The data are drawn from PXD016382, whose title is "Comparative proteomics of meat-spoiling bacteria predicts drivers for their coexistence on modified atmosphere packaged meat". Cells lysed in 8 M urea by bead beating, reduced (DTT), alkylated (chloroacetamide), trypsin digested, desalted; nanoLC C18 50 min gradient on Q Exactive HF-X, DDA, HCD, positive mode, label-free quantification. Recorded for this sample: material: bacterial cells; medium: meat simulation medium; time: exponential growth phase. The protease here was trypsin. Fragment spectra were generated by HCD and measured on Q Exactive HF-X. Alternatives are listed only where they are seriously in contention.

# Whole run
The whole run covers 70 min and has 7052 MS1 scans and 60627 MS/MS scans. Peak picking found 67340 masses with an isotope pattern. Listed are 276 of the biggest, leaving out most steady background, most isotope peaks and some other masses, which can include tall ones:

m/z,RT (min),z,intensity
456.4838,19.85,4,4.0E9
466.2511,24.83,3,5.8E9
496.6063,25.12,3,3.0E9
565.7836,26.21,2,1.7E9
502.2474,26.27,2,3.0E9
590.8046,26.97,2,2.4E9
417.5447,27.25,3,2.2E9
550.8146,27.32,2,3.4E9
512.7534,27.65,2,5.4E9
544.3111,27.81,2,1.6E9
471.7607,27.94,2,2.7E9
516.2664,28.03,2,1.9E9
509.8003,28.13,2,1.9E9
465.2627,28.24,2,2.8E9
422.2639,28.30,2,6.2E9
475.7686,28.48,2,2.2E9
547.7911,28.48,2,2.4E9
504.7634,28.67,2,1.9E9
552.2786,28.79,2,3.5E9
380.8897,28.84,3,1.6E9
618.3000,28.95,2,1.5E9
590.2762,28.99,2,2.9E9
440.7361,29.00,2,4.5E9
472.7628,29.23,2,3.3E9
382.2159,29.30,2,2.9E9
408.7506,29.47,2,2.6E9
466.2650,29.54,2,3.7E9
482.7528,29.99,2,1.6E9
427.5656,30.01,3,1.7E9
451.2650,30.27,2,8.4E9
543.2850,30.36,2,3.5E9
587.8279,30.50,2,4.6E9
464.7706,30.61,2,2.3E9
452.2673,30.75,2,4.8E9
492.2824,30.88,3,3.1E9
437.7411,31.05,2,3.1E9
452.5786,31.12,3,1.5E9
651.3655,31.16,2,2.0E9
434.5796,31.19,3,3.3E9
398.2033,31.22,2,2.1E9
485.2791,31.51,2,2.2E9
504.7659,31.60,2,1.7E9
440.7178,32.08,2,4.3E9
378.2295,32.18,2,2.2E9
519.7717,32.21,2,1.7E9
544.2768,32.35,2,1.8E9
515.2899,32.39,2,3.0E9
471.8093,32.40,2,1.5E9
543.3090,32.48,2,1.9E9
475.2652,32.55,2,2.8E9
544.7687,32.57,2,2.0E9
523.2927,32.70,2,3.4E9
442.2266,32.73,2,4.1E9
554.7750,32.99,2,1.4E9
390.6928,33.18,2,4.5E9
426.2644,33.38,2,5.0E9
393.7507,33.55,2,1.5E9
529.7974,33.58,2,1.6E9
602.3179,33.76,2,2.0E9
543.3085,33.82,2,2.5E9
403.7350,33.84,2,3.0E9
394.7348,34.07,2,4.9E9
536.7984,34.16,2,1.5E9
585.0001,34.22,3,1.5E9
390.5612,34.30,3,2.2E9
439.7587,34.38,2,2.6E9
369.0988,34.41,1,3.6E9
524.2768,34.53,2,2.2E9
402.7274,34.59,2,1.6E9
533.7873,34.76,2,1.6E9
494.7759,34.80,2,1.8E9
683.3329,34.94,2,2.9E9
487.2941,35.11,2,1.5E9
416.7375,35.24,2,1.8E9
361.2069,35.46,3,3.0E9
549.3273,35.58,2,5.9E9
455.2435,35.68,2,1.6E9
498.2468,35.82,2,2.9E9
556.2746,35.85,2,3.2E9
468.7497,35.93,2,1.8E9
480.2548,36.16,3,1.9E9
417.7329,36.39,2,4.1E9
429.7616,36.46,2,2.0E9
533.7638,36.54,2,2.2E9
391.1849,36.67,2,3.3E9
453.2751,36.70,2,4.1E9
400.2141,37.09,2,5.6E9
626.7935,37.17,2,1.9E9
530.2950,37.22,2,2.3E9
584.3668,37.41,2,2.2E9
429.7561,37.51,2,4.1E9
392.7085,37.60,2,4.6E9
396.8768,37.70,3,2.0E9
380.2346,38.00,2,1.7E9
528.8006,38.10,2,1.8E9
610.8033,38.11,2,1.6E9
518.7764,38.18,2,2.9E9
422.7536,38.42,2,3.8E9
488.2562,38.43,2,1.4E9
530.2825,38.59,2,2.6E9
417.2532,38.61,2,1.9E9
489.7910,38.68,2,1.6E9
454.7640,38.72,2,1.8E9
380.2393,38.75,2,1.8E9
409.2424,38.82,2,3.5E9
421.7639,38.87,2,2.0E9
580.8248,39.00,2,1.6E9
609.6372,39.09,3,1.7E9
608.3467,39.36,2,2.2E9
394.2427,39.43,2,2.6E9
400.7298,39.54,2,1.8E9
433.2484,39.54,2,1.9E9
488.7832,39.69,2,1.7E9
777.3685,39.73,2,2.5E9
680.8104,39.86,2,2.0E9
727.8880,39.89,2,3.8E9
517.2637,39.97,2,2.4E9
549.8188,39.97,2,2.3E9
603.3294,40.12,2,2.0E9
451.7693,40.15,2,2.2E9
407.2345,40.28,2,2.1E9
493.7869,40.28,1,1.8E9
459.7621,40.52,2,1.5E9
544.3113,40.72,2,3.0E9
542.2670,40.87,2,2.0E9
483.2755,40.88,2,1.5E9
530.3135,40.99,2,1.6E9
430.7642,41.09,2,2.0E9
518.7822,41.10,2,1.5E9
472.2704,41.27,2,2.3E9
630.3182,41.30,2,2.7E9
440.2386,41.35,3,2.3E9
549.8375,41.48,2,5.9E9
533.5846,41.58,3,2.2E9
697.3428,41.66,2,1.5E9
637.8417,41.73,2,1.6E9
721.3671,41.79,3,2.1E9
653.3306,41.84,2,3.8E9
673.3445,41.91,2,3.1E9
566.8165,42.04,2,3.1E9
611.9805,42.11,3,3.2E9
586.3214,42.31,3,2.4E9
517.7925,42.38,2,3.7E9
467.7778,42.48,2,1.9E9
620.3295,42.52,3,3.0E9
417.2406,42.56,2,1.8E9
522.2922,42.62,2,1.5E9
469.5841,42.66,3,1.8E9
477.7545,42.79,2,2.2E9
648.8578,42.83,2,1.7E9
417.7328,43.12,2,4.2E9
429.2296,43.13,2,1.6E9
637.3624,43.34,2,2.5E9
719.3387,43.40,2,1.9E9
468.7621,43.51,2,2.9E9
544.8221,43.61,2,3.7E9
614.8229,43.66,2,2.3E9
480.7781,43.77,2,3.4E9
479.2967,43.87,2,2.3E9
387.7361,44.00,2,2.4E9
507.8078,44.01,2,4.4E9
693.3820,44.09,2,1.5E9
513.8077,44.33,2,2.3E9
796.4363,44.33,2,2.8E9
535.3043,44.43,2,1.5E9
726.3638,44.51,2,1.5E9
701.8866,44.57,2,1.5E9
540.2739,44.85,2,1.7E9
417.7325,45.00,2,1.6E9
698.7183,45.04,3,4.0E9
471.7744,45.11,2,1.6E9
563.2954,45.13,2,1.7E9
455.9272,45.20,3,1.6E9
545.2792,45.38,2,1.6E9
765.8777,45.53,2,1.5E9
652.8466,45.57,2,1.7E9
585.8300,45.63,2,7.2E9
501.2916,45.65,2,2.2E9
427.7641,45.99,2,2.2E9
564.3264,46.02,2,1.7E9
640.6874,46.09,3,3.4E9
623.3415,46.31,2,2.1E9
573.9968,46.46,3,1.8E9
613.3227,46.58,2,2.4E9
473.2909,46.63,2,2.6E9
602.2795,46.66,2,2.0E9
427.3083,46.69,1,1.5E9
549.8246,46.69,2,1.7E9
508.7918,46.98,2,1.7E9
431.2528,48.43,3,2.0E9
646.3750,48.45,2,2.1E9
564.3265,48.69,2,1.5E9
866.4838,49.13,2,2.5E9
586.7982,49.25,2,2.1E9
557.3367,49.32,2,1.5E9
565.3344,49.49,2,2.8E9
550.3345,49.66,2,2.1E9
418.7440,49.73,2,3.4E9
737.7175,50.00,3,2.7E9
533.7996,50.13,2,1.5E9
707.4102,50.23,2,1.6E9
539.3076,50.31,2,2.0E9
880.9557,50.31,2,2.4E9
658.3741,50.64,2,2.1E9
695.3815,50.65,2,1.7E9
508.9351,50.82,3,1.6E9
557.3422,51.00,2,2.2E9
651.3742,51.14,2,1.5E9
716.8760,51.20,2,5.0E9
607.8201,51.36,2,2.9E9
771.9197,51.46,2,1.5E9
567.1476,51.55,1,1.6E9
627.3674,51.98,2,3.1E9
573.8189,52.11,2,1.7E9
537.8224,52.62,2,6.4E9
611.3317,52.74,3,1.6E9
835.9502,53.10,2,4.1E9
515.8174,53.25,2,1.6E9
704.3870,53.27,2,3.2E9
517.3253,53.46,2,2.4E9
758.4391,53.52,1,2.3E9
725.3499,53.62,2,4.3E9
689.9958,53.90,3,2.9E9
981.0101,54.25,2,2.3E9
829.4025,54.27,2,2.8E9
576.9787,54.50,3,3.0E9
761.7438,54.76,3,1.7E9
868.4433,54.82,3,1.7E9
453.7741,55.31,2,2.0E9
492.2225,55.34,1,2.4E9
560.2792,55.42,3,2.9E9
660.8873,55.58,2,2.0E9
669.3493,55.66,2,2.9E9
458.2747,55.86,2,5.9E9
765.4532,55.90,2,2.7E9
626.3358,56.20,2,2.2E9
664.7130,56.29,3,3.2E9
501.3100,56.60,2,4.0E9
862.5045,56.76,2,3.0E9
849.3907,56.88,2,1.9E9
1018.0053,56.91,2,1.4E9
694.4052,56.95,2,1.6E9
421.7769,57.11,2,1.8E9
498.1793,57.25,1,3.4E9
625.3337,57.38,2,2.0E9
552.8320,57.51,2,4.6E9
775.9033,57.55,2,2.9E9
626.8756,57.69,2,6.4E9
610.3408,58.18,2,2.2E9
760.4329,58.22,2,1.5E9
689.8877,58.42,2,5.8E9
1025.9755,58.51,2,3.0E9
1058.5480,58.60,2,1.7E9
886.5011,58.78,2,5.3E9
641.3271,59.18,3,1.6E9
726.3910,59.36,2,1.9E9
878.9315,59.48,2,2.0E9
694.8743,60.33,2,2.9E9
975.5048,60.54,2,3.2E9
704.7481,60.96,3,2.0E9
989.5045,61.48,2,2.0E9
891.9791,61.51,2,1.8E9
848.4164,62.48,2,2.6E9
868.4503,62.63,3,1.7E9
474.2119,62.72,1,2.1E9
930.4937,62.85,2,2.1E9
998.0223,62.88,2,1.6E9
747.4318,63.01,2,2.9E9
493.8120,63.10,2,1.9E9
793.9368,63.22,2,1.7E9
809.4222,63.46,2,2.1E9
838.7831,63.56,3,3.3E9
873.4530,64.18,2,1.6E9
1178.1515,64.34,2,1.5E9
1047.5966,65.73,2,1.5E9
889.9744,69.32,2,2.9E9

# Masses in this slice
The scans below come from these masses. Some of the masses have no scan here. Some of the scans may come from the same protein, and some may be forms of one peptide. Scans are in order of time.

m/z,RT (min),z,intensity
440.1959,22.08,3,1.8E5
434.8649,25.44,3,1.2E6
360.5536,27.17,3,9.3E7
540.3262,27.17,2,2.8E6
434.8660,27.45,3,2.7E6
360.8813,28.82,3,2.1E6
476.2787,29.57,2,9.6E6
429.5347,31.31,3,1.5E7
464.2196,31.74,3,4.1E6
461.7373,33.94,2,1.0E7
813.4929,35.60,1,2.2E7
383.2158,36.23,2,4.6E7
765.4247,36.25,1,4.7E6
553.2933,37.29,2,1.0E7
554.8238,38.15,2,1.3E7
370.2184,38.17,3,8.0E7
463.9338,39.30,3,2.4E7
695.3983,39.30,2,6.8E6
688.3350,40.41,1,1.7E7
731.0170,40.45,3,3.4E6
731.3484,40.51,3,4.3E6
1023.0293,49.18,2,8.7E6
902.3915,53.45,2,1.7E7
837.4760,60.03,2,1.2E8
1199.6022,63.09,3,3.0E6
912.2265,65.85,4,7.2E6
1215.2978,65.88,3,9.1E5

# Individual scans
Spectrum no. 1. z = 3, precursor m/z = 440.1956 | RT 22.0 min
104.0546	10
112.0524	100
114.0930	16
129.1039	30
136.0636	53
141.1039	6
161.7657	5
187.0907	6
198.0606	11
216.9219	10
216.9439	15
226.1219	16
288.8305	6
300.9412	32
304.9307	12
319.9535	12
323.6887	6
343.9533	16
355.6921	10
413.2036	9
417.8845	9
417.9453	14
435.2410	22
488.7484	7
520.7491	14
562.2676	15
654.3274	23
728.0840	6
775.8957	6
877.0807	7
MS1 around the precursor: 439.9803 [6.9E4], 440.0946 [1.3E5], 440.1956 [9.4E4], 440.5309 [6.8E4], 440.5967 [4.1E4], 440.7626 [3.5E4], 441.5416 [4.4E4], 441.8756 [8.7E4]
Annotation: 104.0546 is imm. M, 323.6887 is y5-CH4SO^2, 355.6921 is y5^2, 413.2036 is y6^2, 435.2410 is y3, 488.7484 is y8-CH4SO^2, 520.7491 is y8^2
Candidate sequences:
1. M(ox)MSQDM(ox)KPYR [50%]
2. MM(ox)SQDM(ox)KPYR [40%]
Too few site-determining ions to place the modification firmly.
From: Aldo/keto reductase (KIJ07_03315, A0ABS7V260)

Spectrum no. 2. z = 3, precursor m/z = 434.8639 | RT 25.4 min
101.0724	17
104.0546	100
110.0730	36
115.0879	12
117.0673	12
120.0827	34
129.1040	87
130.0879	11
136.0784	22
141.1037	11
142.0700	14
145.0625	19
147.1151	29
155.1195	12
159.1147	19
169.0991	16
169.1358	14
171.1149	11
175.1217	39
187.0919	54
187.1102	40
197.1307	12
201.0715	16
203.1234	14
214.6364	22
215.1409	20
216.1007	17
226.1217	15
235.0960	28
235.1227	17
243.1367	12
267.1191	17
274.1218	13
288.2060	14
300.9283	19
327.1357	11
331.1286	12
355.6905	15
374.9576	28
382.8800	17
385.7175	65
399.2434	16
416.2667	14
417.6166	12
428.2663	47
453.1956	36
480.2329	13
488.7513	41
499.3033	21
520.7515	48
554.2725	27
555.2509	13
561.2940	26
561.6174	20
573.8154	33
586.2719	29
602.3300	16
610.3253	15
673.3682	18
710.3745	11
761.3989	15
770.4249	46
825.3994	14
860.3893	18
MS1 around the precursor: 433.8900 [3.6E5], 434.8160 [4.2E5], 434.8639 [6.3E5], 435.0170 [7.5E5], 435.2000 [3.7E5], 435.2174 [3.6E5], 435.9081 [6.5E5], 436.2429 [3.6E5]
Annotation: 101.0724 is imm. Q, 104.0546 is imm. M, 136.0784 is imm. Y, 175.1217 is y1, 235.0960 is a2, 355.6905 is y5^2, 488.7513 is y8-CH4SO^2, 520.7515 is y8^2, 554.2725 is y9-CH4SO^2, 586.2719 is y9^2, 710.3745 is y5, 761.3989 is y6-CH4SO, 825.3994 is y6
Candidate sequences:
1. MMSQDM(ox)KPYR [99%]
From: Aldo/keto reductase (KIJ07_03315, A0ABS7V260)

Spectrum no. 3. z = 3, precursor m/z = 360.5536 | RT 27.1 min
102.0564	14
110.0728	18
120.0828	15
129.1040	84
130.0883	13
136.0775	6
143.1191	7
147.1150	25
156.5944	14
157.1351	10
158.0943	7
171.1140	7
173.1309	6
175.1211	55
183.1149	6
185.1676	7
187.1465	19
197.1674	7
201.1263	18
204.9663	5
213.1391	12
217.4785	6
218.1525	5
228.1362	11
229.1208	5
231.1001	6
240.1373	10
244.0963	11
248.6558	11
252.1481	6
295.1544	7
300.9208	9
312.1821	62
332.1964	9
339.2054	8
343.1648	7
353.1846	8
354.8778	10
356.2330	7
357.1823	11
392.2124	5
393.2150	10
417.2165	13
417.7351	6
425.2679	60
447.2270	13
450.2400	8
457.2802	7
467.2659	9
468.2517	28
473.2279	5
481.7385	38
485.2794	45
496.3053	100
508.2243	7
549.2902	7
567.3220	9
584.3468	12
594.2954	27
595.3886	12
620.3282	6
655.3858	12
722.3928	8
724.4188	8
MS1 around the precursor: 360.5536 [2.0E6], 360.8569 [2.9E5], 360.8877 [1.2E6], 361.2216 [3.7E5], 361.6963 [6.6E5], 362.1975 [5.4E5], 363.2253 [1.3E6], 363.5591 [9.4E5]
Annotation: 102.0564 is imm. E, 110.0728 is imm. H, 143.1191 is int VA-CO, 156.5944 is y2^2, 158.0943 is y1-NH3, 171.1140 is int VA, 175.1211 is y1, 201.1263 is int EV-CO, 213.1391 is y3^2, 228.1362 is int LN, 229.1208 is int EV, 244.0963 is int NE, 248.6558 is y4^2, 295.1544 is y2-NH3, 312.1821 is y2, 339.2054 is b3-NH3, 343.1648 is int NEV, 354.8778 is p-NH3^3, 356.2330 is b3, 357.1823 is int LNE, 425.2679 is y3, 457.2802 is a4, 467.2659 is b4-H2O, 468.2517 is b4-NH3, 485.2794 is b4, 496.3053 is y4, 567.3220 is b5-NH3, 584.3468 is b5, 655.3858 is b6, 724.4188 is y6
Candidate sequences:
1. KLNEVAIHR [99%]
From: Aldo/keto reductase (KIJ07_03315, A0ABS7V260)

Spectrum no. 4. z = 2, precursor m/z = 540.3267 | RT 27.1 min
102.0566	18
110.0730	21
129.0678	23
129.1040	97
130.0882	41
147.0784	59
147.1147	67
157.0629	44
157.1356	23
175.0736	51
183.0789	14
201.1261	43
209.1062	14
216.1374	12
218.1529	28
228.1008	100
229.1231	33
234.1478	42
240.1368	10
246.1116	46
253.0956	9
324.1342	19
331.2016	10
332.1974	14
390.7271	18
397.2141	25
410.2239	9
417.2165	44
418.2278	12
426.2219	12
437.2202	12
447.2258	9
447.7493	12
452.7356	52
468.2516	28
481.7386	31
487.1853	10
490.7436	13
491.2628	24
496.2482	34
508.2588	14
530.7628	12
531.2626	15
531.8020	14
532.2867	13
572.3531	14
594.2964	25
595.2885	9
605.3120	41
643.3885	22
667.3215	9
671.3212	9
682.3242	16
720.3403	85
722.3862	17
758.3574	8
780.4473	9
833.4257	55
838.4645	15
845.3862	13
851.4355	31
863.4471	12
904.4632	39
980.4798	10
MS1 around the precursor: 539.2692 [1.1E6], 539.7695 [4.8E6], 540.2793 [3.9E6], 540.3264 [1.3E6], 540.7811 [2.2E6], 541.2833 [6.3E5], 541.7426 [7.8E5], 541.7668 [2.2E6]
Annotation: nothing assigned
Candidate sequences: unknown

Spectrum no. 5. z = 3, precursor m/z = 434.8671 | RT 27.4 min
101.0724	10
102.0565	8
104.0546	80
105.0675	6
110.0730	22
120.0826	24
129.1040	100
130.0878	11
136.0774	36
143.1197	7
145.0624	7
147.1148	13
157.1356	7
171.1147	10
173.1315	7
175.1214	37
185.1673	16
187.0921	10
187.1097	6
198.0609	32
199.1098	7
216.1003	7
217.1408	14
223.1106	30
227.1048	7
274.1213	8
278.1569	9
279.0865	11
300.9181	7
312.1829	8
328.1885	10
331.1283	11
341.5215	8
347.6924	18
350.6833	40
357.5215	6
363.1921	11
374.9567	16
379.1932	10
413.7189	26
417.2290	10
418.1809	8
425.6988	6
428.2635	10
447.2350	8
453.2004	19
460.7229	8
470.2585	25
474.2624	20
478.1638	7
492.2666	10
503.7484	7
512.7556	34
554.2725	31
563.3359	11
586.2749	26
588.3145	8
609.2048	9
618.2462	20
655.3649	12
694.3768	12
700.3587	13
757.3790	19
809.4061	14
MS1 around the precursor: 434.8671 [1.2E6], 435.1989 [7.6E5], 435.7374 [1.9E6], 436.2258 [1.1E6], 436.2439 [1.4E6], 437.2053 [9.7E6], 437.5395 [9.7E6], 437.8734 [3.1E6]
Annotation: 101.0724 is imm. Q, 104.0546 is imm. M, 136.0774 is imm. Y, 175.1214 is y1, 279.0865 is b2, 331.1283 is int SQD, 347.6924 is y5^2, 417.2290 is y3-H2O, 460.7229 is y7-NH3^2, 478.1638 is int M(ox)SQD, 503.7484 is y8-H2O^2, 512.7556 is y8^2, 554.2725 is y9-CH4SO^2, 563.3359 is y4, 586.2749 is y9^2, 609.2048 is b5, 694.3768 is y5, 809.4061 is y6
Candidate sequences:
1. MM(ox)SQDMKPYR [80%]
2. M(ox)MSQDMKPYR [20%]
Too few site-determining ions to place the modification firmly.
From: Aldo/keto reductase (KIJ07_03315, A0ABS7V260)

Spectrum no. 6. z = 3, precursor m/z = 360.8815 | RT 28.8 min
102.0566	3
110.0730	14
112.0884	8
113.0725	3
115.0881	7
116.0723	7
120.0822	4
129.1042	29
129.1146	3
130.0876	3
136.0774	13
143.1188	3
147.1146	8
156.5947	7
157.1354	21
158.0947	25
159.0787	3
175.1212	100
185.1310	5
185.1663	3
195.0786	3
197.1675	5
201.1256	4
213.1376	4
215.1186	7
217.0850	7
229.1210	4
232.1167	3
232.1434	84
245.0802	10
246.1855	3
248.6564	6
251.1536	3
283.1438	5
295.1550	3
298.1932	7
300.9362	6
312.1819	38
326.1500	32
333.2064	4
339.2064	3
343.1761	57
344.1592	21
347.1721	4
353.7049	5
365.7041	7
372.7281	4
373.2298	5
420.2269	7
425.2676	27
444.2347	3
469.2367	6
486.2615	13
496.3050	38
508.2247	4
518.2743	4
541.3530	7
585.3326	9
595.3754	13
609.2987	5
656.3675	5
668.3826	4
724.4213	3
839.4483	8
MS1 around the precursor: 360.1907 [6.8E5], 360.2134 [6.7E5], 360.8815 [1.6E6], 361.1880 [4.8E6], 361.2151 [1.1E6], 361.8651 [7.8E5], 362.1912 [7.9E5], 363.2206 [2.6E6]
Against scan 3, the neutral mass is about 0.98 Da heavier. Recurring here: scan 3's y1, y2, y2^2, y3, y3^2, y4, y4^2 and y6. Moved by the same mass: scan 3's b4 to 486.2615, b5 to 585.3326, b6 to 656.3675.
Annotation: 102.0566 is imm. E, 110.0730 is imm. H, 112.0884 is imm. R-NH3, 129.1146 is imm. R, 156.5947 is y2^2, 157.1354 is int AI-CO, 158.0947 is y1-NH3, 175.1212 is y1, 185.1310 is int AI, 201.1256 is int LN(deam)-CO, 213.1376 is y3^2, 217.0850 is int N(deam)E-CO, 229.1210 is int LN(deam), 245.0802 is int N(deam)E, 248.6564 is y4^2, 251.1536 is int IH, 295.1550 is y2-NH3, 298.1932 is y5^2, 312.1819 is y2, 339.2064 is b3-H2O, 353.7049 is y6-H2O^2, 420.2269 is y7^2, 425.2676 is y3, 469.2367 is b4-NH3, 486.2615 is b4, 496.3050 is y4, 585.3326 is b5, 595.3754 is y5, 656.3675 is b6, 724.4213 is y6, 839.4483 is y7
Candidate sequences:
1. KLN(deam)EVAIHR [98%]
From: Aldo/keto reductase (KIJ07_03315, A0ABS7V260)

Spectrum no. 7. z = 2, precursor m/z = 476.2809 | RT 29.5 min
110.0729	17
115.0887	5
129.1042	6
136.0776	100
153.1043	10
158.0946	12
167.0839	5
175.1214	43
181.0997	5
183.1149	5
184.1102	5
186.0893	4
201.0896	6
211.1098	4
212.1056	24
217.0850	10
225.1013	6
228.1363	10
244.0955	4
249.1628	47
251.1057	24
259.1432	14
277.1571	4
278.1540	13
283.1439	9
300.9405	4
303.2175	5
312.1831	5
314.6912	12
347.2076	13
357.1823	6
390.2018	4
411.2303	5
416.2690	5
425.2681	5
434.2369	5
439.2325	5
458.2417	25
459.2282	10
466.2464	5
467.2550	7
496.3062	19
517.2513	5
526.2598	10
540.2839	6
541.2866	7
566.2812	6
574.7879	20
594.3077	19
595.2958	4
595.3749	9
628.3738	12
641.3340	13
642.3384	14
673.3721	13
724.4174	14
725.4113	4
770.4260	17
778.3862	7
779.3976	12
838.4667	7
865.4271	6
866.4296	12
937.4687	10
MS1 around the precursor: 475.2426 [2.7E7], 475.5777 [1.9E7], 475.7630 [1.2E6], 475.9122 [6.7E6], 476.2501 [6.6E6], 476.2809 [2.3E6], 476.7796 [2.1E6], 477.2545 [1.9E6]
Against scan 3, this peptide measures about 128.09 Da lighter. Shared peaks include scan 3's y1, y2, y3, y4 and y6. Moved by the same mass: that scan's b3 to 228.1363 (b2 here), b4 to 357.1823 (b3 here).
Annotation: 110.0729 is imm. H, 158.0946 is y1-NH3, 175.1214 is y1, 211.1098 is b2-NH3, 228.1363 is b2, 312.1831 is y2, 357.1823 is b3, 425.2681 is y3, 496.3062 is y4, 595.3749 is y5, 724.4174 is y6, 838.4667 is y7
Candidate sequences:
1. LNEVAIHR [90%]
From: Aldo/keto reductase (KIJ07_03315, A0ABS7V260)

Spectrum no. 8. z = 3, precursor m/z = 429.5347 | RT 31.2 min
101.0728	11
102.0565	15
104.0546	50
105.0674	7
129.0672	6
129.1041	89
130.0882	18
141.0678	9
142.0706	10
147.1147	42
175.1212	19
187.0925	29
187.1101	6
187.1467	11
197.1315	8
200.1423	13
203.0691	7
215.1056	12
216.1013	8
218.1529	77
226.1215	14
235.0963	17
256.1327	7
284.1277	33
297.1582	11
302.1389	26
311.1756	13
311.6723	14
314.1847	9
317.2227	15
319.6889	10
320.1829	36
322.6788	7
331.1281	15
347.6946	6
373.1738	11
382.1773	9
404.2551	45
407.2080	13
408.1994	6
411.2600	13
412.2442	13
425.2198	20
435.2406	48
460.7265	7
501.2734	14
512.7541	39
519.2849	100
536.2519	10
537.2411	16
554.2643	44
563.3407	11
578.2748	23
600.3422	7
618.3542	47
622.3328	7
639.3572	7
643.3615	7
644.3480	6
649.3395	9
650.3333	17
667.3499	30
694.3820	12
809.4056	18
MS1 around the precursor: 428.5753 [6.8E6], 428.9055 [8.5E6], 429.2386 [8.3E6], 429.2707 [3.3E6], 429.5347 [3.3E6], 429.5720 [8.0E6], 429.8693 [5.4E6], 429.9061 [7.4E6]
Compared with scan 2, the neutral mass is about 15.99 Da lighter. The peaks in common include that scan's y1. Moved by the same mass, divided by the ion's charge: scan 2's y5 to 694.3820, y5^2 to 347.6946, y6 to 809.4056, y8^2 to 512.7541, y9^2 to 578.2748.
Annotation: 101.0728 is imm. Q, 104.0546 is imm. M, 175.1212 is y1, 235.0963 is a2, 347.6946 is y5^2, 435.2406 is y3, 460.7265 is y7-NH3^2, 512.7541 is y8^2, 563.3407 is y4, 578.2748 is y9^2, 694.3820 is y5, 809.4056 is y6
Candidate sequences:
1. MMSQDMKPYR [99%]
From: Aldo/keto reductase (KIJ07_03315, A0ABS7V260)

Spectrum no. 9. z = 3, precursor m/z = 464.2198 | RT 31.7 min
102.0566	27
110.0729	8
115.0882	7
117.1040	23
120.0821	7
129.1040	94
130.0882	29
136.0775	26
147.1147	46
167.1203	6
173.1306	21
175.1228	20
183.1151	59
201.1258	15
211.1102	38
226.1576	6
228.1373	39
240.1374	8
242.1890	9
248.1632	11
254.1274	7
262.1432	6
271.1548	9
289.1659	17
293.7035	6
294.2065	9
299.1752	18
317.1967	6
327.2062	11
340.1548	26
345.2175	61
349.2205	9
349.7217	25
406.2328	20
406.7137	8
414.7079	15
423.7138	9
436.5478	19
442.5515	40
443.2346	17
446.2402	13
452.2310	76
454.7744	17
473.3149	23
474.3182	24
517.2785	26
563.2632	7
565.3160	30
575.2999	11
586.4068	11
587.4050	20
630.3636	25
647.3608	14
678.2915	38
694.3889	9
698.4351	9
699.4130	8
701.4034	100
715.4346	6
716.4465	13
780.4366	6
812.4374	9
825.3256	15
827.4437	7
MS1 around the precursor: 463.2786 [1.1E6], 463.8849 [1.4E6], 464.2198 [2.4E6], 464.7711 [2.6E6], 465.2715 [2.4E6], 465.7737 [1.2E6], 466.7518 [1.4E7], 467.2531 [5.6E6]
Annotation: 102.0566 is imm. E, 136.0775 is imm. Y, 175.1228 is y1, 254.1274 is b2-NH3, 271.1548 is b2, 289.1659 is y2, 442.5515 is p-CH4SO^3, 452.2310 is y3, 563.2632 is b4, 565.3160 is y4, 678.2915 is b5, 825.3256 is b6
Candidate sequences:
1. NRYEDM(ox)IYNR at M+1 [99%]
From: Aldo/keto reductase (KIJ07_03315, A0ABS7V260)

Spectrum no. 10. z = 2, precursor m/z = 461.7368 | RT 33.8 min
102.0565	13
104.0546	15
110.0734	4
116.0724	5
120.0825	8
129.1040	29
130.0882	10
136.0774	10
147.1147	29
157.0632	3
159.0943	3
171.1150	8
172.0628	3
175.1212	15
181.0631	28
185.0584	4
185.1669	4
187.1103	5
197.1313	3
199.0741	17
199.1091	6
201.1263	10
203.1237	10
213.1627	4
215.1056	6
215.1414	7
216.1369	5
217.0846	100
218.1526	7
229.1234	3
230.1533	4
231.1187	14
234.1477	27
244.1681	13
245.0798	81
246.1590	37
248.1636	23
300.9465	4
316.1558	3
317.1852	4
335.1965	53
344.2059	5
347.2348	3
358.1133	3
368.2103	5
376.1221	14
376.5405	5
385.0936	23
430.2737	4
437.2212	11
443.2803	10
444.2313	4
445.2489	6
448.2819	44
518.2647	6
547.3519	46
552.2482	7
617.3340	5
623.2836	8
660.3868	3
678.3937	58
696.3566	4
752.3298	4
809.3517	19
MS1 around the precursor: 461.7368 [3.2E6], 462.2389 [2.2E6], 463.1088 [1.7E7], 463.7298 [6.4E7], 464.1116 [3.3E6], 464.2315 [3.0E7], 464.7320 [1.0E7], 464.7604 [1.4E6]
Annotation: 102.0565 is imm. E, 104.0546 is imm. M, 129.1040 is y1-H2O, 130.0882 is y1-NH3, 147.1147 is y1, 185.1669 is int VI-CO, 197.1313 is int IT-H2O, 203.1237 is int MV-CO, 213.1627 is int VI, 215.1414 is int IT, 216.1369 is y2-H2O, 217.0846 is a2, 231.1187 is int MV, 234.1477 is y2, 245.0798 is b2, 317.1852 is y3-H2O, 335.1965 is y3, 344.2059 is int MVI, 358.1133 is b3-H2O, 376.1221 is b3, 430.2737 is y4-H2O, 448.2819 is y4, 547.3519 is y5, 660.3868 is y6-H2O, 678.3937 is y6
Candidate sequences:
1. DEMVITSK [99%]
From: Aldo/keto reductase (KIJ07_03315, A0ABS7V260)

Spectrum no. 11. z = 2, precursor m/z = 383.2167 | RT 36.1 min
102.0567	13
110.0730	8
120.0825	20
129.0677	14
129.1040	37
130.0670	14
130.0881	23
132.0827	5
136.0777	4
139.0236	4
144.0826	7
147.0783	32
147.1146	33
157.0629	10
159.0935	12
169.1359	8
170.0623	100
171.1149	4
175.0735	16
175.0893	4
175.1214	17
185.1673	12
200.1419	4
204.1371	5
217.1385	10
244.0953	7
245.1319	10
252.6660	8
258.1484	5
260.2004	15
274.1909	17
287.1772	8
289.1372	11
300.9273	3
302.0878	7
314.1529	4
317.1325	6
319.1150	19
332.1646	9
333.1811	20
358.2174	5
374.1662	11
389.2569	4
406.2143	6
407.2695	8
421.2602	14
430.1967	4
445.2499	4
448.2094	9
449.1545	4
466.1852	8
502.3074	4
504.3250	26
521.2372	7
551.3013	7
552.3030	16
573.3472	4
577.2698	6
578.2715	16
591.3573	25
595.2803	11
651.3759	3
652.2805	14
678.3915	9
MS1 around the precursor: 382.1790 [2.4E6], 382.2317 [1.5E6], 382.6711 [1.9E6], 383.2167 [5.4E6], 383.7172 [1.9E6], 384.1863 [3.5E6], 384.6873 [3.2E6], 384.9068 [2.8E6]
Annotation: 120.0825 is imm. F, 129.1040 is y1-H2O, 130.0881 is y1-NH3, 147.0783 is a2, 147.1146 is y1, 157.0629 is b2-H2O, 175.0735 is b2, 244.0953 is b3-H2O, 252.6660 is y4^2, 260.2004 is y2, 287.1772 is y5-H2O^2, 314.1529 is int SPF-H2O, 332.1646 is int SPF, 358.2174 is int PFL, 389.2569 is y3-H2O, 407.2695 is y3, 445.2499 is int SPFL, 504.3250 is y4, 573.3472 is y5-H2O, 591.3573 is y5, 678.3915 is y6
Candidate sequences:
1. SSSPFLK [99%]
From: Aldo/keto reductase (KIJ07_03315, A0ABS7V260)

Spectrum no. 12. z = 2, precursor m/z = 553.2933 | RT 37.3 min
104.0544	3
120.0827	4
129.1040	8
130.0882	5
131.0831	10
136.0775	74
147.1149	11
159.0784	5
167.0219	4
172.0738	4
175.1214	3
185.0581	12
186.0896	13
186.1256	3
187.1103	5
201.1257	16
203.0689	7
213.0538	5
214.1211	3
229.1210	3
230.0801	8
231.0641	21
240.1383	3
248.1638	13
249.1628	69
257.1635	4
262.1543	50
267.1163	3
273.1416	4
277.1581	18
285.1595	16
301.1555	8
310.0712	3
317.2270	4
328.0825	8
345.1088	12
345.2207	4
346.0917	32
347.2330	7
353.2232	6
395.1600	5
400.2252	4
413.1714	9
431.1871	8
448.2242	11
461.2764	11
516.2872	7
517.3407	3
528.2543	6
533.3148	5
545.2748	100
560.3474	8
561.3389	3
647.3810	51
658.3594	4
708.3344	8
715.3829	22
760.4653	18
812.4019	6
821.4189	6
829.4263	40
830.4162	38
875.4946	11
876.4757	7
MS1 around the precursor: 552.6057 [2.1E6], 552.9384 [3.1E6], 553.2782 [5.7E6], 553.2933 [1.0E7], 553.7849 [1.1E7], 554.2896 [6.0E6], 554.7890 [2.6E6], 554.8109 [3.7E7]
Annotation: 136.0775 is imm. Y, 172.0738 is int NG, 175.1214 is y1, 185.0581 is int DS-H2O, 203.0689 is int DS, 249.1628 is a2, 262.1543 is y2, 273.1416 is y5^2, 277.1581 is b2, 285.1595 is int LNG, 448.2242 is b4, 545.2748 is y5, 658.3594 is b6, 715.3829 is y7, 812.4019 is y8-NH3, 829.4263 is y8
Candidate sequences:
1. YLNGIPADSR [99%]
From: Aldo/keto reductase (KIJ07_03315, A0ABS7V260)
Probable co-eluting peptide: DNDISVNVTK, 2+, precursor 552.79. Ions: 147.1149 is y1, 230.0801 is b2, 248.1638 is y2, 345.1088 is b3, 347.2330 is y3, 461.2764 is y4, 560.3474 is y5, 647.3810 is y6, 760.4653 is y7, 875.4946 is y8

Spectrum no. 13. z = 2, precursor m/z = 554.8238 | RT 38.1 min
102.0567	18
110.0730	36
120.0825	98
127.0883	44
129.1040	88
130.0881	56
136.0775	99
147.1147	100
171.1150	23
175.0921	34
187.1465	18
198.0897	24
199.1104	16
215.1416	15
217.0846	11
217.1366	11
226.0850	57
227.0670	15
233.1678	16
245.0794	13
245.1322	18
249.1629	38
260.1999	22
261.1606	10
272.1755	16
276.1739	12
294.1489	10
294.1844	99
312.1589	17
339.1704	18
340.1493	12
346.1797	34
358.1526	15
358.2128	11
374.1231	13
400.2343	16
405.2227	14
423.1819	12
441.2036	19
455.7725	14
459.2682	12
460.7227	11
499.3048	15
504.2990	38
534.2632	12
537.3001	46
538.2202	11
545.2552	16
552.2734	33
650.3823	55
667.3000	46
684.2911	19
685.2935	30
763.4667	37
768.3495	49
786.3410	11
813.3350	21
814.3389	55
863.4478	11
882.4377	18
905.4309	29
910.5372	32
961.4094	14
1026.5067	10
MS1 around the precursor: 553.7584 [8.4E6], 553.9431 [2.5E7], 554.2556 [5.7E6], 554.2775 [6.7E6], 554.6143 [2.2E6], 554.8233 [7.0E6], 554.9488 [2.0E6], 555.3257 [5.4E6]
Annotation: 110.0730 is imm. H, 120.0825 is imm. F, 171.1150 is a2, 199.1104 is b2, 272.1755 is y2, 346.1797 is b3, 400.2343 is y3, 455.7725 is y7^2, 459.2682 is b4, 504.2990 is y8^2, 537.3001 is y4, 650.3823 is y5, 763.4667 is y6, 910.5372 is y7
Candidate sequences:
1. TPFIIHQPR [99%]
From: Aldo/keto reductase (KIJ07_03315, A0ABS7V260)

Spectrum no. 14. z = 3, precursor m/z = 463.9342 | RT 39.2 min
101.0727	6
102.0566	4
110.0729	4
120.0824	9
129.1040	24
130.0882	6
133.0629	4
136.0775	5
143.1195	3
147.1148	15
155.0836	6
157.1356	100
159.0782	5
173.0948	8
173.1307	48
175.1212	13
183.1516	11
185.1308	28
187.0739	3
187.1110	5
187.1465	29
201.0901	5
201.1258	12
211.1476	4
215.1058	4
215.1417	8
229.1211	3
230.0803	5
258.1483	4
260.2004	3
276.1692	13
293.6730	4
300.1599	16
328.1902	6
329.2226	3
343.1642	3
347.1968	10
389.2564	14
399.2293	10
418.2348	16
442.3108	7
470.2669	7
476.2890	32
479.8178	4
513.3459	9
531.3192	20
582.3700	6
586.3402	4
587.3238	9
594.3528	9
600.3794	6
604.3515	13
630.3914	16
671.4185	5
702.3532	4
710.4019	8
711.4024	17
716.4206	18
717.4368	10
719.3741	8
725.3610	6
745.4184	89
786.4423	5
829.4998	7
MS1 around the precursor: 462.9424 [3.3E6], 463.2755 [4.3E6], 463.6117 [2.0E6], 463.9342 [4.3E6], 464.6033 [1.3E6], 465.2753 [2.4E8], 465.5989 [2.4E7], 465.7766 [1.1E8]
Annotation: 101.0727 is imm. Q, 175.1212 is y1, 276.1692 is y2, 293.6730 is y5-H2O^2, 329.2226 is b3, 389.2564 is y3, 442.3108 is b4, 476.2890 is y4, 513.3459 is b5, 582.3700 is b6-H2O, 586.3402 is y5-H2O, 587.3238 is y5-NH3, 600.3794 is b6, 604.3515 is y5, 671.4185 is b7, 702.3532 is y6-NH3, 719.3741 is y6, 786.4423 is b8
Candidate sequences:
1. KSIIASADQSLTR [99%]
From: Aldo/keto reductase (KIJ07_03315, A0ABS7V260)

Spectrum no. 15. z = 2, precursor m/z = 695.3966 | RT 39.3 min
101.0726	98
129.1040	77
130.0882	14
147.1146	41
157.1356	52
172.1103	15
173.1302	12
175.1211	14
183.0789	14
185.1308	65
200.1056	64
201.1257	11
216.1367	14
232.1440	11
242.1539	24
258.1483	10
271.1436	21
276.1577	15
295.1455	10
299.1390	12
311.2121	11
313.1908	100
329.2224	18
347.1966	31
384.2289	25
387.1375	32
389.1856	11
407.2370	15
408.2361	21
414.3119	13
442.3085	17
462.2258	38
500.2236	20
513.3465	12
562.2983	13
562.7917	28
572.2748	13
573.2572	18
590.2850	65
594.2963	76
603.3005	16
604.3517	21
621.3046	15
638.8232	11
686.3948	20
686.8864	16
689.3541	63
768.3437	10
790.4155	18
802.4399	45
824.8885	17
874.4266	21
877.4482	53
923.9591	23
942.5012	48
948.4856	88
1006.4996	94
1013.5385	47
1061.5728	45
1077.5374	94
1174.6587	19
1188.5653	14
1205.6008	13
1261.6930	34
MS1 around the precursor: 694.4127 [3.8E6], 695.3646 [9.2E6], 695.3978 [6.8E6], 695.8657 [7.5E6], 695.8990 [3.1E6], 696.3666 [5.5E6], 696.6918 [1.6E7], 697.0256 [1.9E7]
Same neutral mass as scan 14, in a different charge state and at about the same time. The peaks in common include scan 14's b3, b4, b5, y1 and y5.
Annotation: 101.0726 is imm. Q, 175.1211 is y1, 216.1367 is b2, 311.2121 is b3-H2O, 329.2224 is b3, 414.3119 is a4, 442.3085 is b4, 513.3465 is b5, 604.3517 is y5, 686.3948 is p-H2O^2, 686.8864 is p-NH3^2, 790.4155 is y7, 877.4482 is y8, 948.4856 is y9, 1061.5728 is y10, 1174.6587 is y11, 1261.6930 is y12
Candidate sequences:
1. KSIIASADQSLTR [99%]
From: Aldo/keto reductase (KIJ07_03315, A0ABS7V260)
Probable co-eluting peptide: IAQAGM(ox)LVQDAEK, 2+, precursor 695.37. Ions: 147.1146 is y1, 185.1308 is b2, 276.1577 is y2, 313.1908 is b3, 347.1966 is y3, 384.2289 is b4, 462.2258 is y4, 590.2850 is y5, 689.3541 is y6, 802.4399 is y7, 1006.4996 is y9, 1077.5374 is y10, 1205.6008 is y11

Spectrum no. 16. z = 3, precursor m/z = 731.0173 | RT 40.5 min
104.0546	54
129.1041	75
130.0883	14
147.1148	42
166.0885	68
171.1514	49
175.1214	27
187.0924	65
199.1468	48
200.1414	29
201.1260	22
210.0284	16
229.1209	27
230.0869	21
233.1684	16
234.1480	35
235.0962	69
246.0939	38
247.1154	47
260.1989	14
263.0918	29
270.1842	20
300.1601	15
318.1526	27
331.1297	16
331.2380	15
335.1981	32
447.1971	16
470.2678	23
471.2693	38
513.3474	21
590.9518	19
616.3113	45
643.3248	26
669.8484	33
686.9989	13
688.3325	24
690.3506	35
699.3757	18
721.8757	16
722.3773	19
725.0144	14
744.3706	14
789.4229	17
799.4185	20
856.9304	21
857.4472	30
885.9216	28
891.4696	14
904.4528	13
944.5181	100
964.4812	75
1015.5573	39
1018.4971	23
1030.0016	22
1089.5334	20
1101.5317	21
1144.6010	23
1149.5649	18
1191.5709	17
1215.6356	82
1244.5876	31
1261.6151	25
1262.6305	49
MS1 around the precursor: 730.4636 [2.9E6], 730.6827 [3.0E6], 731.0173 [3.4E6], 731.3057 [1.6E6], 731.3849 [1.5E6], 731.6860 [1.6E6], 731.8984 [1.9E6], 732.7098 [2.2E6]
Annotation: 104.0546 is imm. M, 129.1041 is y1-H2O, 130.0883 is y1-NH3, 147.1148 is y1, 234.1480 is y2, 235.0962 is a2, 263.0918 is b2, 331.1297 is int SQD, 335.1981 is y3, 643.3248 is y16^3, 669.8484 is y11^2, 686.9989 is y17^3, 725.0144 is p-NH3^3, 789.4229 is y7-H2O, 799.4185 is y13^2, 856.9304 is y14^2, 904.4528 is y8-H2O, 964.4812 is y16^2, 1030.0016 is y17^2
Candidate sequences:
1. MMSQDMKPYRDEMVITSK at M+1 [90%]
From: Aldo/keto reductase (KIJ07_03315, A0ABS7V260)

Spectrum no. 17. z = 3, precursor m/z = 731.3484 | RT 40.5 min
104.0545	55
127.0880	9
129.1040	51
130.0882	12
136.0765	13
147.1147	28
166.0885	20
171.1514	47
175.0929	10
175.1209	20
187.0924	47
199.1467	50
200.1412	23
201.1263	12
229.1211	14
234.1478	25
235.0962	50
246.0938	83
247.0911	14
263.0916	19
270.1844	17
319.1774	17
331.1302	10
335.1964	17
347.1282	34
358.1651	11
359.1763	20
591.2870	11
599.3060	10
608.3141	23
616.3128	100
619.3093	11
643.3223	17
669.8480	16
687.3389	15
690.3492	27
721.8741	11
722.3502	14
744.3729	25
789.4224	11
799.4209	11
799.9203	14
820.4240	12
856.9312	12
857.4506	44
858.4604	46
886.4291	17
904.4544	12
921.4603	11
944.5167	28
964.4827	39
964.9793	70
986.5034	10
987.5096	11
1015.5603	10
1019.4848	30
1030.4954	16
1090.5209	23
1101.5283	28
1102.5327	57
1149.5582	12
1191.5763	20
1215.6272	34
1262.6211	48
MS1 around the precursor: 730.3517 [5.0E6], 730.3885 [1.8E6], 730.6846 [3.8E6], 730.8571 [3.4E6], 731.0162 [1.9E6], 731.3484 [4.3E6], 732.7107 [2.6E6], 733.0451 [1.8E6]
Annotation: 104.0545 is imm. M, 129.1040 is y1-H2O, 130.0882 is y1-NH3, 136.0765 is imm. Y, 147.1147 is y1, 234.1478 is y2, 235.0962 is a2, 263.0916 is b2, 335.1964 is y3, 669.8480 is y11^2, 789.4224 is y7-H2O, 799.4209 is y13^2, 799.9203 is y13^2 iso1, 856.9312 is y14^2, 904.4544 is y8-H2O, 921.4603 is y15^2, 964.9793 is y16^2, 1030.4954 is y17^2
Candidate sequences:
1. MMSQ(deam)DMKPYRDEMVITSK at M+1 [60%]
2. MMSQDMKPYRDEMVITSK at M+2 [30%]
A deamidated peptide is hard to tell from a heavier isotope of the unmodified one.
From: Aldo/keto reductase (KIJ07_03315, A0ABS7V260)

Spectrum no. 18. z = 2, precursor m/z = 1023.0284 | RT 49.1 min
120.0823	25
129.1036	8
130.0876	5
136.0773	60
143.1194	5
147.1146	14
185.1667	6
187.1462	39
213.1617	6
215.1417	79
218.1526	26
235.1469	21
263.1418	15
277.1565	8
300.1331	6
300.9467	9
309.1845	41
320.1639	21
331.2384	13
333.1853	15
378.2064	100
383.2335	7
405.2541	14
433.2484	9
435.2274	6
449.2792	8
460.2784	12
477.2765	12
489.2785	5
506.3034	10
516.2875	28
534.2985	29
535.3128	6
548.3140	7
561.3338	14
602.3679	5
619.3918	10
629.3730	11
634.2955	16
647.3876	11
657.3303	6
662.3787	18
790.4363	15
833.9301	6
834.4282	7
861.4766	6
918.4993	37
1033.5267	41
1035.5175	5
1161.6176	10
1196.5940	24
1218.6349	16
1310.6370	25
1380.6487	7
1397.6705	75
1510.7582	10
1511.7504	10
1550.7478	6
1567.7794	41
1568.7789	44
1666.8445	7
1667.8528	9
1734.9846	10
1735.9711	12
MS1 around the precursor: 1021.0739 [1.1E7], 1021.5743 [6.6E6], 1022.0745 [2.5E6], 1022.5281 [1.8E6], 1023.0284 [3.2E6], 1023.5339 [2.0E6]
Annotation: 129.1036 is y1-H2O, 130.0876 is y1-NH3, 136.0773 is imm. Y, 147.1146 is y1, 187.1462 is a2, 215.1417 is b2, 218.1526 is y2, 235.1469 is int YV-CO, 263.1418 is int YV, 277.1565 is int LY, 320.1639 is int YVG, 331.2384 is y3, 378.2064 is b3, 433.2484 is int LYVG, 449.2792 is a4, 460.2784 is y4, 477.2765 is b4, 506.3034 is a5, 516.2875 is b5-H2O, 534.2985 is b5, 561.3338 is y5, 619.3918 is a6, 629.3730 is b6-H2O, 647.3876 is b6, 662.3787 is y6, 790.4363 is y7, 833.9301 is y16^2, 834.4282 is y16^2 iso1, 861.4766 is y8, 918.4993 is y9, 1033.5267 is y10, 1196.5940 is y11, 1310.6370 is y12, 1380.6487 is y13-NH3, 1397.6705 is y13, 1510.7582 is y14, 1511.7504 is y14 iso1, 1550.7478 is y15-NH3, 1567.7794 is y15, 1568.7789 is y15 iso1, 1666.8445 is y16, 1667.8528 is y16 iso1
Candidate sequences:
1. TLYVGISNYDGAQTTEIAK at M+1 [99%]
From: Aldo/keto reductase (KIJ07_03315, A0ABS7V260)

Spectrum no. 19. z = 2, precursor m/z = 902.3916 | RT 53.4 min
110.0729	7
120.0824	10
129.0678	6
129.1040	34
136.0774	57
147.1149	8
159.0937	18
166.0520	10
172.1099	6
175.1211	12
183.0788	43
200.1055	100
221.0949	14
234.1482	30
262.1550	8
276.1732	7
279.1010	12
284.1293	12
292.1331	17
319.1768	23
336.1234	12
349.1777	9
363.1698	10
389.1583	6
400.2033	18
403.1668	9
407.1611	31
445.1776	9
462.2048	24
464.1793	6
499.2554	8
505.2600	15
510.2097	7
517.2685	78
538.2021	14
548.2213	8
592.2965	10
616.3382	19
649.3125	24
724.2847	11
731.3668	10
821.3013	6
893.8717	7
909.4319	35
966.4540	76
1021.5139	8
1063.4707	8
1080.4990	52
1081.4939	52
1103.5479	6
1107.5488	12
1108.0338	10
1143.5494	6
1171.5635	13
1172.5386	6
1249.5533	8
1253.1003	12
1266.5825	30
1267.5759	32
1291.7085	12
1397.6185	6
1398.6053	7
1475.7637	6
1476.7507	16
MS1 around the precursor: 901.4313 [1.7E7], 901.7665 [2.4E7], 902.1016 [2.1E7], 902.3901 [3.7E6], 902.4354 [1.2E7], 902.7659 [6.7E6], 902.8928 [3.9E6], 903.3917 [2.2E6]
Annotation: 129.0678 is b2, 136.0774 is imm. Y, 159.0937 is imm. W, 175.1211 is y1, 262.1550 is y2, 292.1331 is b3, 319.1768 is y3, 336.1234 is int GYD, 407.1611 is b4, 505.2600 is y4, 510.2097 is a5, 538.2021 is b5, 592.2965 is y5, 649.3125 is y6, 724.2847 is b6, 821.3013 is b7-NH3, 893.8717 is p-NH3^2, 909.4319 is y8, 966.4540 is y9, 1063.4707 is y10-NH3, 1080.4990 is y10, 1081.4939 is y10 iso1, 1249.5533 is y11-NH3, 1266.5825 is y11, 1267.5759 is y11 iso1, 1397.6185 is y12
Candidate sequences:
1. AGYDMWNGPYGSWGSR [99%]
From: Aldo/keto reductase (KIJ07_03315, A0ABS7V260)
Probable co-eluting peptide: AQYGAGDSSDFKPYLEELDVPADSK, 3+, precursor 901.43. Ions: 147.1149 is y1, 200.1055 is b2, 234.1482 is y2, 349.1777 is y3, 363.1698 is b3, 517.2685 is y5, 616.3382 is y6, 731.3668 is y7

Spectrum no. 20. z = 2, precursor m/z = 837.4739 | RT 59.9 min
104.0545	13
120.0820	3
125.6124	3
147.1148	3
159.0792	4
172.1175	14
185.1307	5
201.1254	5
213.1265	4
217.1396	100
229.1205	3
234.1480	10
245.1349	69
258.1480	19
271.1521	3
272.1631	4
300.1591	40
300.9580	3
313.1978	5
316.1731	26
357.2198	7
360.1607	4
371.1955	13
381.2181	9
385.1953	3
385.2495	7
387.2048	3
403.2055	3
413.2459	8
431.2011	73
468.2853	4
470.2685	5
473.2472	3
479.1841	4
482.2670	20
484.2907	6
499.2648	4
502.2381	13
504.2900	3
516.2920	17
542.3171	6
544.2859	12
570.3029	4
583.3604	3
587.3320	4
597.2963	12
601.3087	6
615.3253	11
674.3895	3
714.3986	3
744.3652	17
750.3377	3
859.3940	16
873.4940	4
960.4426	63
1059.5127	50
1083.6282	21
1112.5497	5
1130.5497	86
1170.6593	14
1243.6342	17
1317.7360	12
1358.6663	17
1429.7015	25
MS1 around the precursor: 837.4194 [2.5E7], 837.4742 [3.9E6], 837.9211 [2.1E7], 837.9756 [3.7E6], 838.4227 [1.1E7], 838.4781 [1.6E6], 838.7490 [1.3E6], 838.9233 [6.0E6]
Annotation: 120.0820 is imm. F, 159.0792 is b2, 258.1480 is b3, 357.2198 is b4, 504.2900 is b5, 542.3171 is y10^2, 674.3895 is y6, 873.4940 is y8, 1083.6282 is y10, 1170.6593 is b12, 1317.7360 is y12
Candidate sequences:
1. SAVVFSPLAQGLLTDR [90%]
From: Aldo/keto reductase (KIJ07_03315, A0ABS7V260)
Probable co-eluting peptide: MLADIAVTDFDTFSK, 2+, precursor 837.42. Ions: 147.1148 is y1, 234.1480 is y2, 245.1349 is b2, 316.1731 is b3, 381.2181 is y3, 431.2011 is b4, 482.2670 is y4, 544.2859 is b5, 597.2963 is y5, 615.3253 is b6, 714.3986 is b7, 744.3652 is y6, 859.3940 is y7, 960.4426 is y8, 1059.5127 is y9, 1130.5497 is y10, 1243.6342 is y11, 1358.6663 is y12, 1429.7015 is y13

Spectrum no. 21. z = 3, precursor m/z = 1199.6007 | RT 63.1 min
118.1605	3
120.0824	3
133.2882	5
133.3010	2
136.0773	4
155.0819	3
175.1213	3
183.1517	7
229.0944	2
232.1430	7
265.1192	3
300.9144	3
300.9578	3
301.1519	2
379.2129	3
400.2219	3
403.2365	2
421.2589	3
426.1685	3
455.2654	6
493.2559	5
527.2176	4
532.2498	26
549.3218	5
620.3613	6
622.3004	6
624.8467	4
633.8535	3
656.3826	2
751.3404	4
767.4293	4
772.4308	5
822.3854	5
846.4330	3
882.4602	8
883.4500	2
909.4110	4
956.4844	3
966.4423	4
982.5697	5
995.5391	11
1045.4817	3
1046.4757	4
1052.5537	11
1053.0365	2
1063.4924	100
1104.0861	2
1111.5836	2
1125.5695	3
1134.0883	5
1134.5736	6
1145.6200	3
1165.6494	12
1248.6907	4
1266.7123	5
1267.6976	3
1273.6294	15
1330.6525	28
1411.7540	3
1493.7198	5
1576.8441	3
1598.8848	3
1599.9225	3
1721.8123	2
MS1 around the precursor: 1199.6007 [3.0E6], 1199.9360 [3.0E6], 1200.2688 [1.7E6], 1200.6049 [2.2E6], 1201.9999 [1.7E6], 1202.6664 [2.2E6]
Annotation: 120.0824 is imm. F, 136.0773 is imm. Y, 155.0819 is int GP, 175.1213 is y1, 229.0944 is int NN, 232.1430 is y2, 265.1192 is int TY, 379.2129 is y3, 421.2589 is b4, 426.1685 is int YFD, 493.2559 is y4, 527.2176 is int TYFD, 532.2498 is y10^2, 549.3218 is b5, 620.3613 is b6, 622.3004 is y5, 624.8467 is b12-H2O^2, 633.8535 is b12^2, 751.3404 is y6, 767.4293 is b7, 822.3854 is y7, 846.4330 is b15^2, 882.4602 is b8, 909.4110 is y8, 966.4423 is y9, 995.5391 is b9, 1045.4817 is y10-H2O, 1046.4757 is y10-NH3, 1052.5537 is b10, 1063.4924 is y10, 1125.5695 is b20-NH3^2, 1134.0883 is b20^2, 1165.6494 is b11, 1248.6907 is b12-H2O, 1266.7123 is b12, 1273.6294 is y12, 1330.6525 is y13, 1411.7540 is b13-H2O, 1493.7198 is y14, 1576.8441 is b14, 1721.8123 is y16
Candidate sequences:
1. AIVHQAFDLGITYFDLANNYGPIPGSAEENFGR [99%]
From: Aldo/keto reductase (KIJ07_03315, A0ABS7V260)

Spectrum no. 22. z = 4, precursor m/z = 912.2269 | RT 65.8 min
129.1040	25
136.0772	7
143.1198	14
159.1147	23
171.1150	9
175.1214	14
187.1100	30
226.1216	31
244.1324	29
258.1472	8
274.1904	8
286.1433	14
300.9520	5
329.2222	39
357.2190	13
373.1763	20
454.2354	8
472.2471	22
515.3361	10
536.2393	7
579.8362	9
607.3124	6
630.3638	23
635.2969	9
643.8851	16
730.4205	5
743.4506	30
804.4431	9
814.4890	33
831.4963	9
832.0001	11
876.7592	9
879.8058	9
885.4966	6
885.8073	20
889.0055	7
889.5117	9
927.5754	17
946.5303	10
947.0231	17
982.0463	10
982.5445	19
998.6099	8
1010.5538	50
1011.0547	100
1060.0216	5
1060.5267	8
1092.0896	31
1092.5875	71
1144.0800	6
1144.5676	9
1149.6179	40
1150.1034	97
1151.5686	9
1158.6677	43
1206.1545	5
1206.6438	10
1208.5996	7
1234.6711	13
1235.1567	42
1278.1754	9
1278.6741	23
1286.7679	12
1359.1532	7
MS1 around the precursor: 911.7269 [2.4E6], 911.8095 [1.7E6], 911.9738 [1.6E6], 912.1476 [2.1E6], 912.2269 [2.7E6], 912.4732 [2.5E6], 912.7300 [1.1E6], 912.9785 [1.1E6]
Annotation: 136.0772 is imm. Y, 143.1198 is a2, 171.1150 is b2, 175.1214 is y1, 274.1904 is y2, 515.3361 is y4, 630.3638 is y5, 743.4506 is y6, 814.4890 is y7, 927.5754 is y8, 998.6099 is y9, 1060.0216 is b18^2, 1060.5267 is b18^2 iso1, 1144.0800 is b20^2, 1208.5996 is b21^2, 1359.1532 is b24^2
Candidate sequences:
1. LGLDYVDIFYSHRPDPETPAEETALALDQLVR at M+2 [90%]
From: Aldo/keto reductase (KIJ07_03315, A0ABS7V260)

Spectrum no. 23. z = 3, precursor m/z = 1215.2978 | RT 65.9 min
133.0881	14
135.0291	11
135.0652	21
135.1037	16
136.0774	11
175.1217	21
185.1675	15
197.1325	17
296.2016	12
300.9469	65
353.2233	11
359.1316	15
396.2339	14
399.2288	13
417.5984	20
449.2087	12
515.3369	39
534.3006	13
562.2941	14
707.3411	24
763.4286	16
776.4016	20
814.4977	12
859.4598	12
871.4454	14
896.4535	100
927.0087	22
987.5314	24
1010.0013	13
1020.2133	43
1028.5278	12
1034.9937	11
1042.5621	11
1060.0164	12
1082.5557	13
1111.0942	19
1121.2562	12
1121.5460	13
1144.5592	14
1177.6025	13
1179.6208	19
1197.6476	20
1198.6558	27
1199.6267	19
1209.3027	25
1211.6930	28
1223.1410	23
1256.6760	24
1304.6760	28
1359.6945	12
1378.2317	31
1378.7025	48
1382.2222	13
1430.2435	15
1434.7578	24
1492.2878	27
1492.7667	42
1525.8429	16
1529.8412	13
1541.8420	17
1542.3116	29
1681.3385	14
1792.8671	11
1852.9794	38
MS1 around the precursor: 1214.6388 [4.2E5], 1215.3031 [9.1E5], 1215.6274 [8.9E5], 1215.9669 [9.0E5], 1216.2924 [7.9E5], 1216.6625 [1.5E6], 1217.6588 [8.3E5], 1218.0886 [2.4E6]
Annotation: 136.0774 is imm. Y, 175.1217 is y1, 399.2288 is b4, 449.2087 is int GLDY, 515.3369 is y4, 534.3006 is a5, 562.2941 is b5, 763.4286 is y14^2, 776.4016 is b7, 814.4977 is y7, 896.4535 is b15^2, 927.0087 is y17^2, 1060.0164 is b18^2, 1111.0942 is y20^2, 1177.6025 is y31^3, 1179.6208 is y21^2, 1199.6267 is b10, 1209.3027 is p-H2O^3, 1211.6930 is y11-NH3, 1223.1410 is y22^2, 1304.6760 is y23^2, 1434.7578 is y25^2, 1525.8429 is y14, 1852.9794 is y17
Candidate sequences:
1. LGLDYVDIFYSHRPDPETPAEETALALDQLVR [90%]
From: Aldo/keto reductase (KIJ07_03315, A0ABS7V260)

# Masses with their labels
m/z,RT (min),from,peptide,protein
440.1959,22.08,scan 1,M(ox)MSQDM(ox)KPYR (site uncertain),Aldo/keto reductase (A0ABS7V260)
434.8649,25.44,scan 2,MMSQDM(ox)KPYR,Aldo/keto reductase (A0ABS7V260)
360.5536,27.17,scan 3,KLNEVAIHR,Aldo/keto reductase (A0ABS7V260)
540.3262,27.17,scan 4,unassigned,-
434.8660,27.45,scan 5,MM(ox)SQDMKPYR (site uncertain),Aldo/keto reductase (A0ABS7V260)
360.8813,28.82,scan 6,KLN(deam)EVAIHR,Aldo/keto reductase (A0ABS7V260)
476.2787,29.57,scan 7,LNEVAIHR,Aldo/keto reductase (A0ABS7V260)
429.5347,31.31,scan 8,MMSQDMKPYR,Aldo/keto reductase (A0ABS7V260)
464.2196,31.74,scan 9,NRYEDM(ox)IYNR at M+1,Aldo/keto reductase (A0ABS7V260)
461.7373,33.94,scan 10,DEMVITSK,Aldo/keto reductase (A0ABS7V260)
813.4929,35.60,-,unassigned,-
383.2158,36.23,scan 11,SSSPFLK,Aldo/keto reductase (A0ABS7V260)
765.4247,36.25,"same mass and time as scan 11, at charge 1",SSSPFLK,Aldo/keto reductase (A0ABS7V260)
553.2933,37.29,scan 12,YLNGIPADSR,Aldo/keto reductase (A0ABS7V260)
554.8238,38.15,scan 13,TPFIIHQPR,Aldo/keto reductase (A0ABS7V260)
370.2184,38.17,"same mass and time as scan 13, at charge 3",TPFIIHQPR,Aldo/keto reductase (A0ABS7V260)
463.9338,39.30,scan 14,KSIIASADQSLTR,Aldo/keto reductase (A0ABS7V260)
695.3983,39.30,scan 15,KSIIASADQSLTR,Aldo/keto reductase (A0ABS7V260)
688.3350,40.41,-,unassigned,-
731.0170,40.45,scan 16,MMSQDMKPYRDEMVITSK at M+1,Aldo/keto reductase (A0ABS7V260)
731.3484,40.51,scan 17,MMSQ(deam)DMKPYRDEMVITSK at M+1 (uncertain),Aldo/keto reductase (A0ABS7V260)
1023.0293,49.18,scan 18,TLYVGISNYDGAQTTEIAK at M+1,Aldo/keto reductase (A0ABS7V260)
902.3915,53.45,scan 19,AGYDMWNGPYGSWGSR,Aldo/keto reductase (A0ABS7V260)
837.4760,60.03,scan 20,SAVVFSPLAQGLLTDR,Aldo/keto reductase (A0ABS7V260)
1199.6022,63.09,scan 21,AIVHQAFDLGITYFDLANNYGPIPGSAEENFGR,Aldo/keto reductase (A0ABS7V260)
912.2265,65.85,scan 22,LGLDYVDIFYSHRPDPETPAEETALALDQLVR at M+2,Aldo/keto reductase (A0ABS7V260)
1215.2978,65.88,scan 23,LGLDYVDIFYSHRPDPETPAEETALALDQLVR,Aldo/keto reductase (A0ABS7V260)

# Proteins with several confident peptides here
- Scans 1, 2, 3, 5, 6, 7, 8, 9, 10, 11, 12, 13, 14, 15, 16, 17, 18, 19, 20, 21, 22 and 23: 15 peptides of Aldo/keto reductase (KIJ07_03315, A0ABS7V260). These scans cover residues 7-16, 46-157, 161-179, 186-194, 216-241, 245-251 and 264-272 of its 334 residues.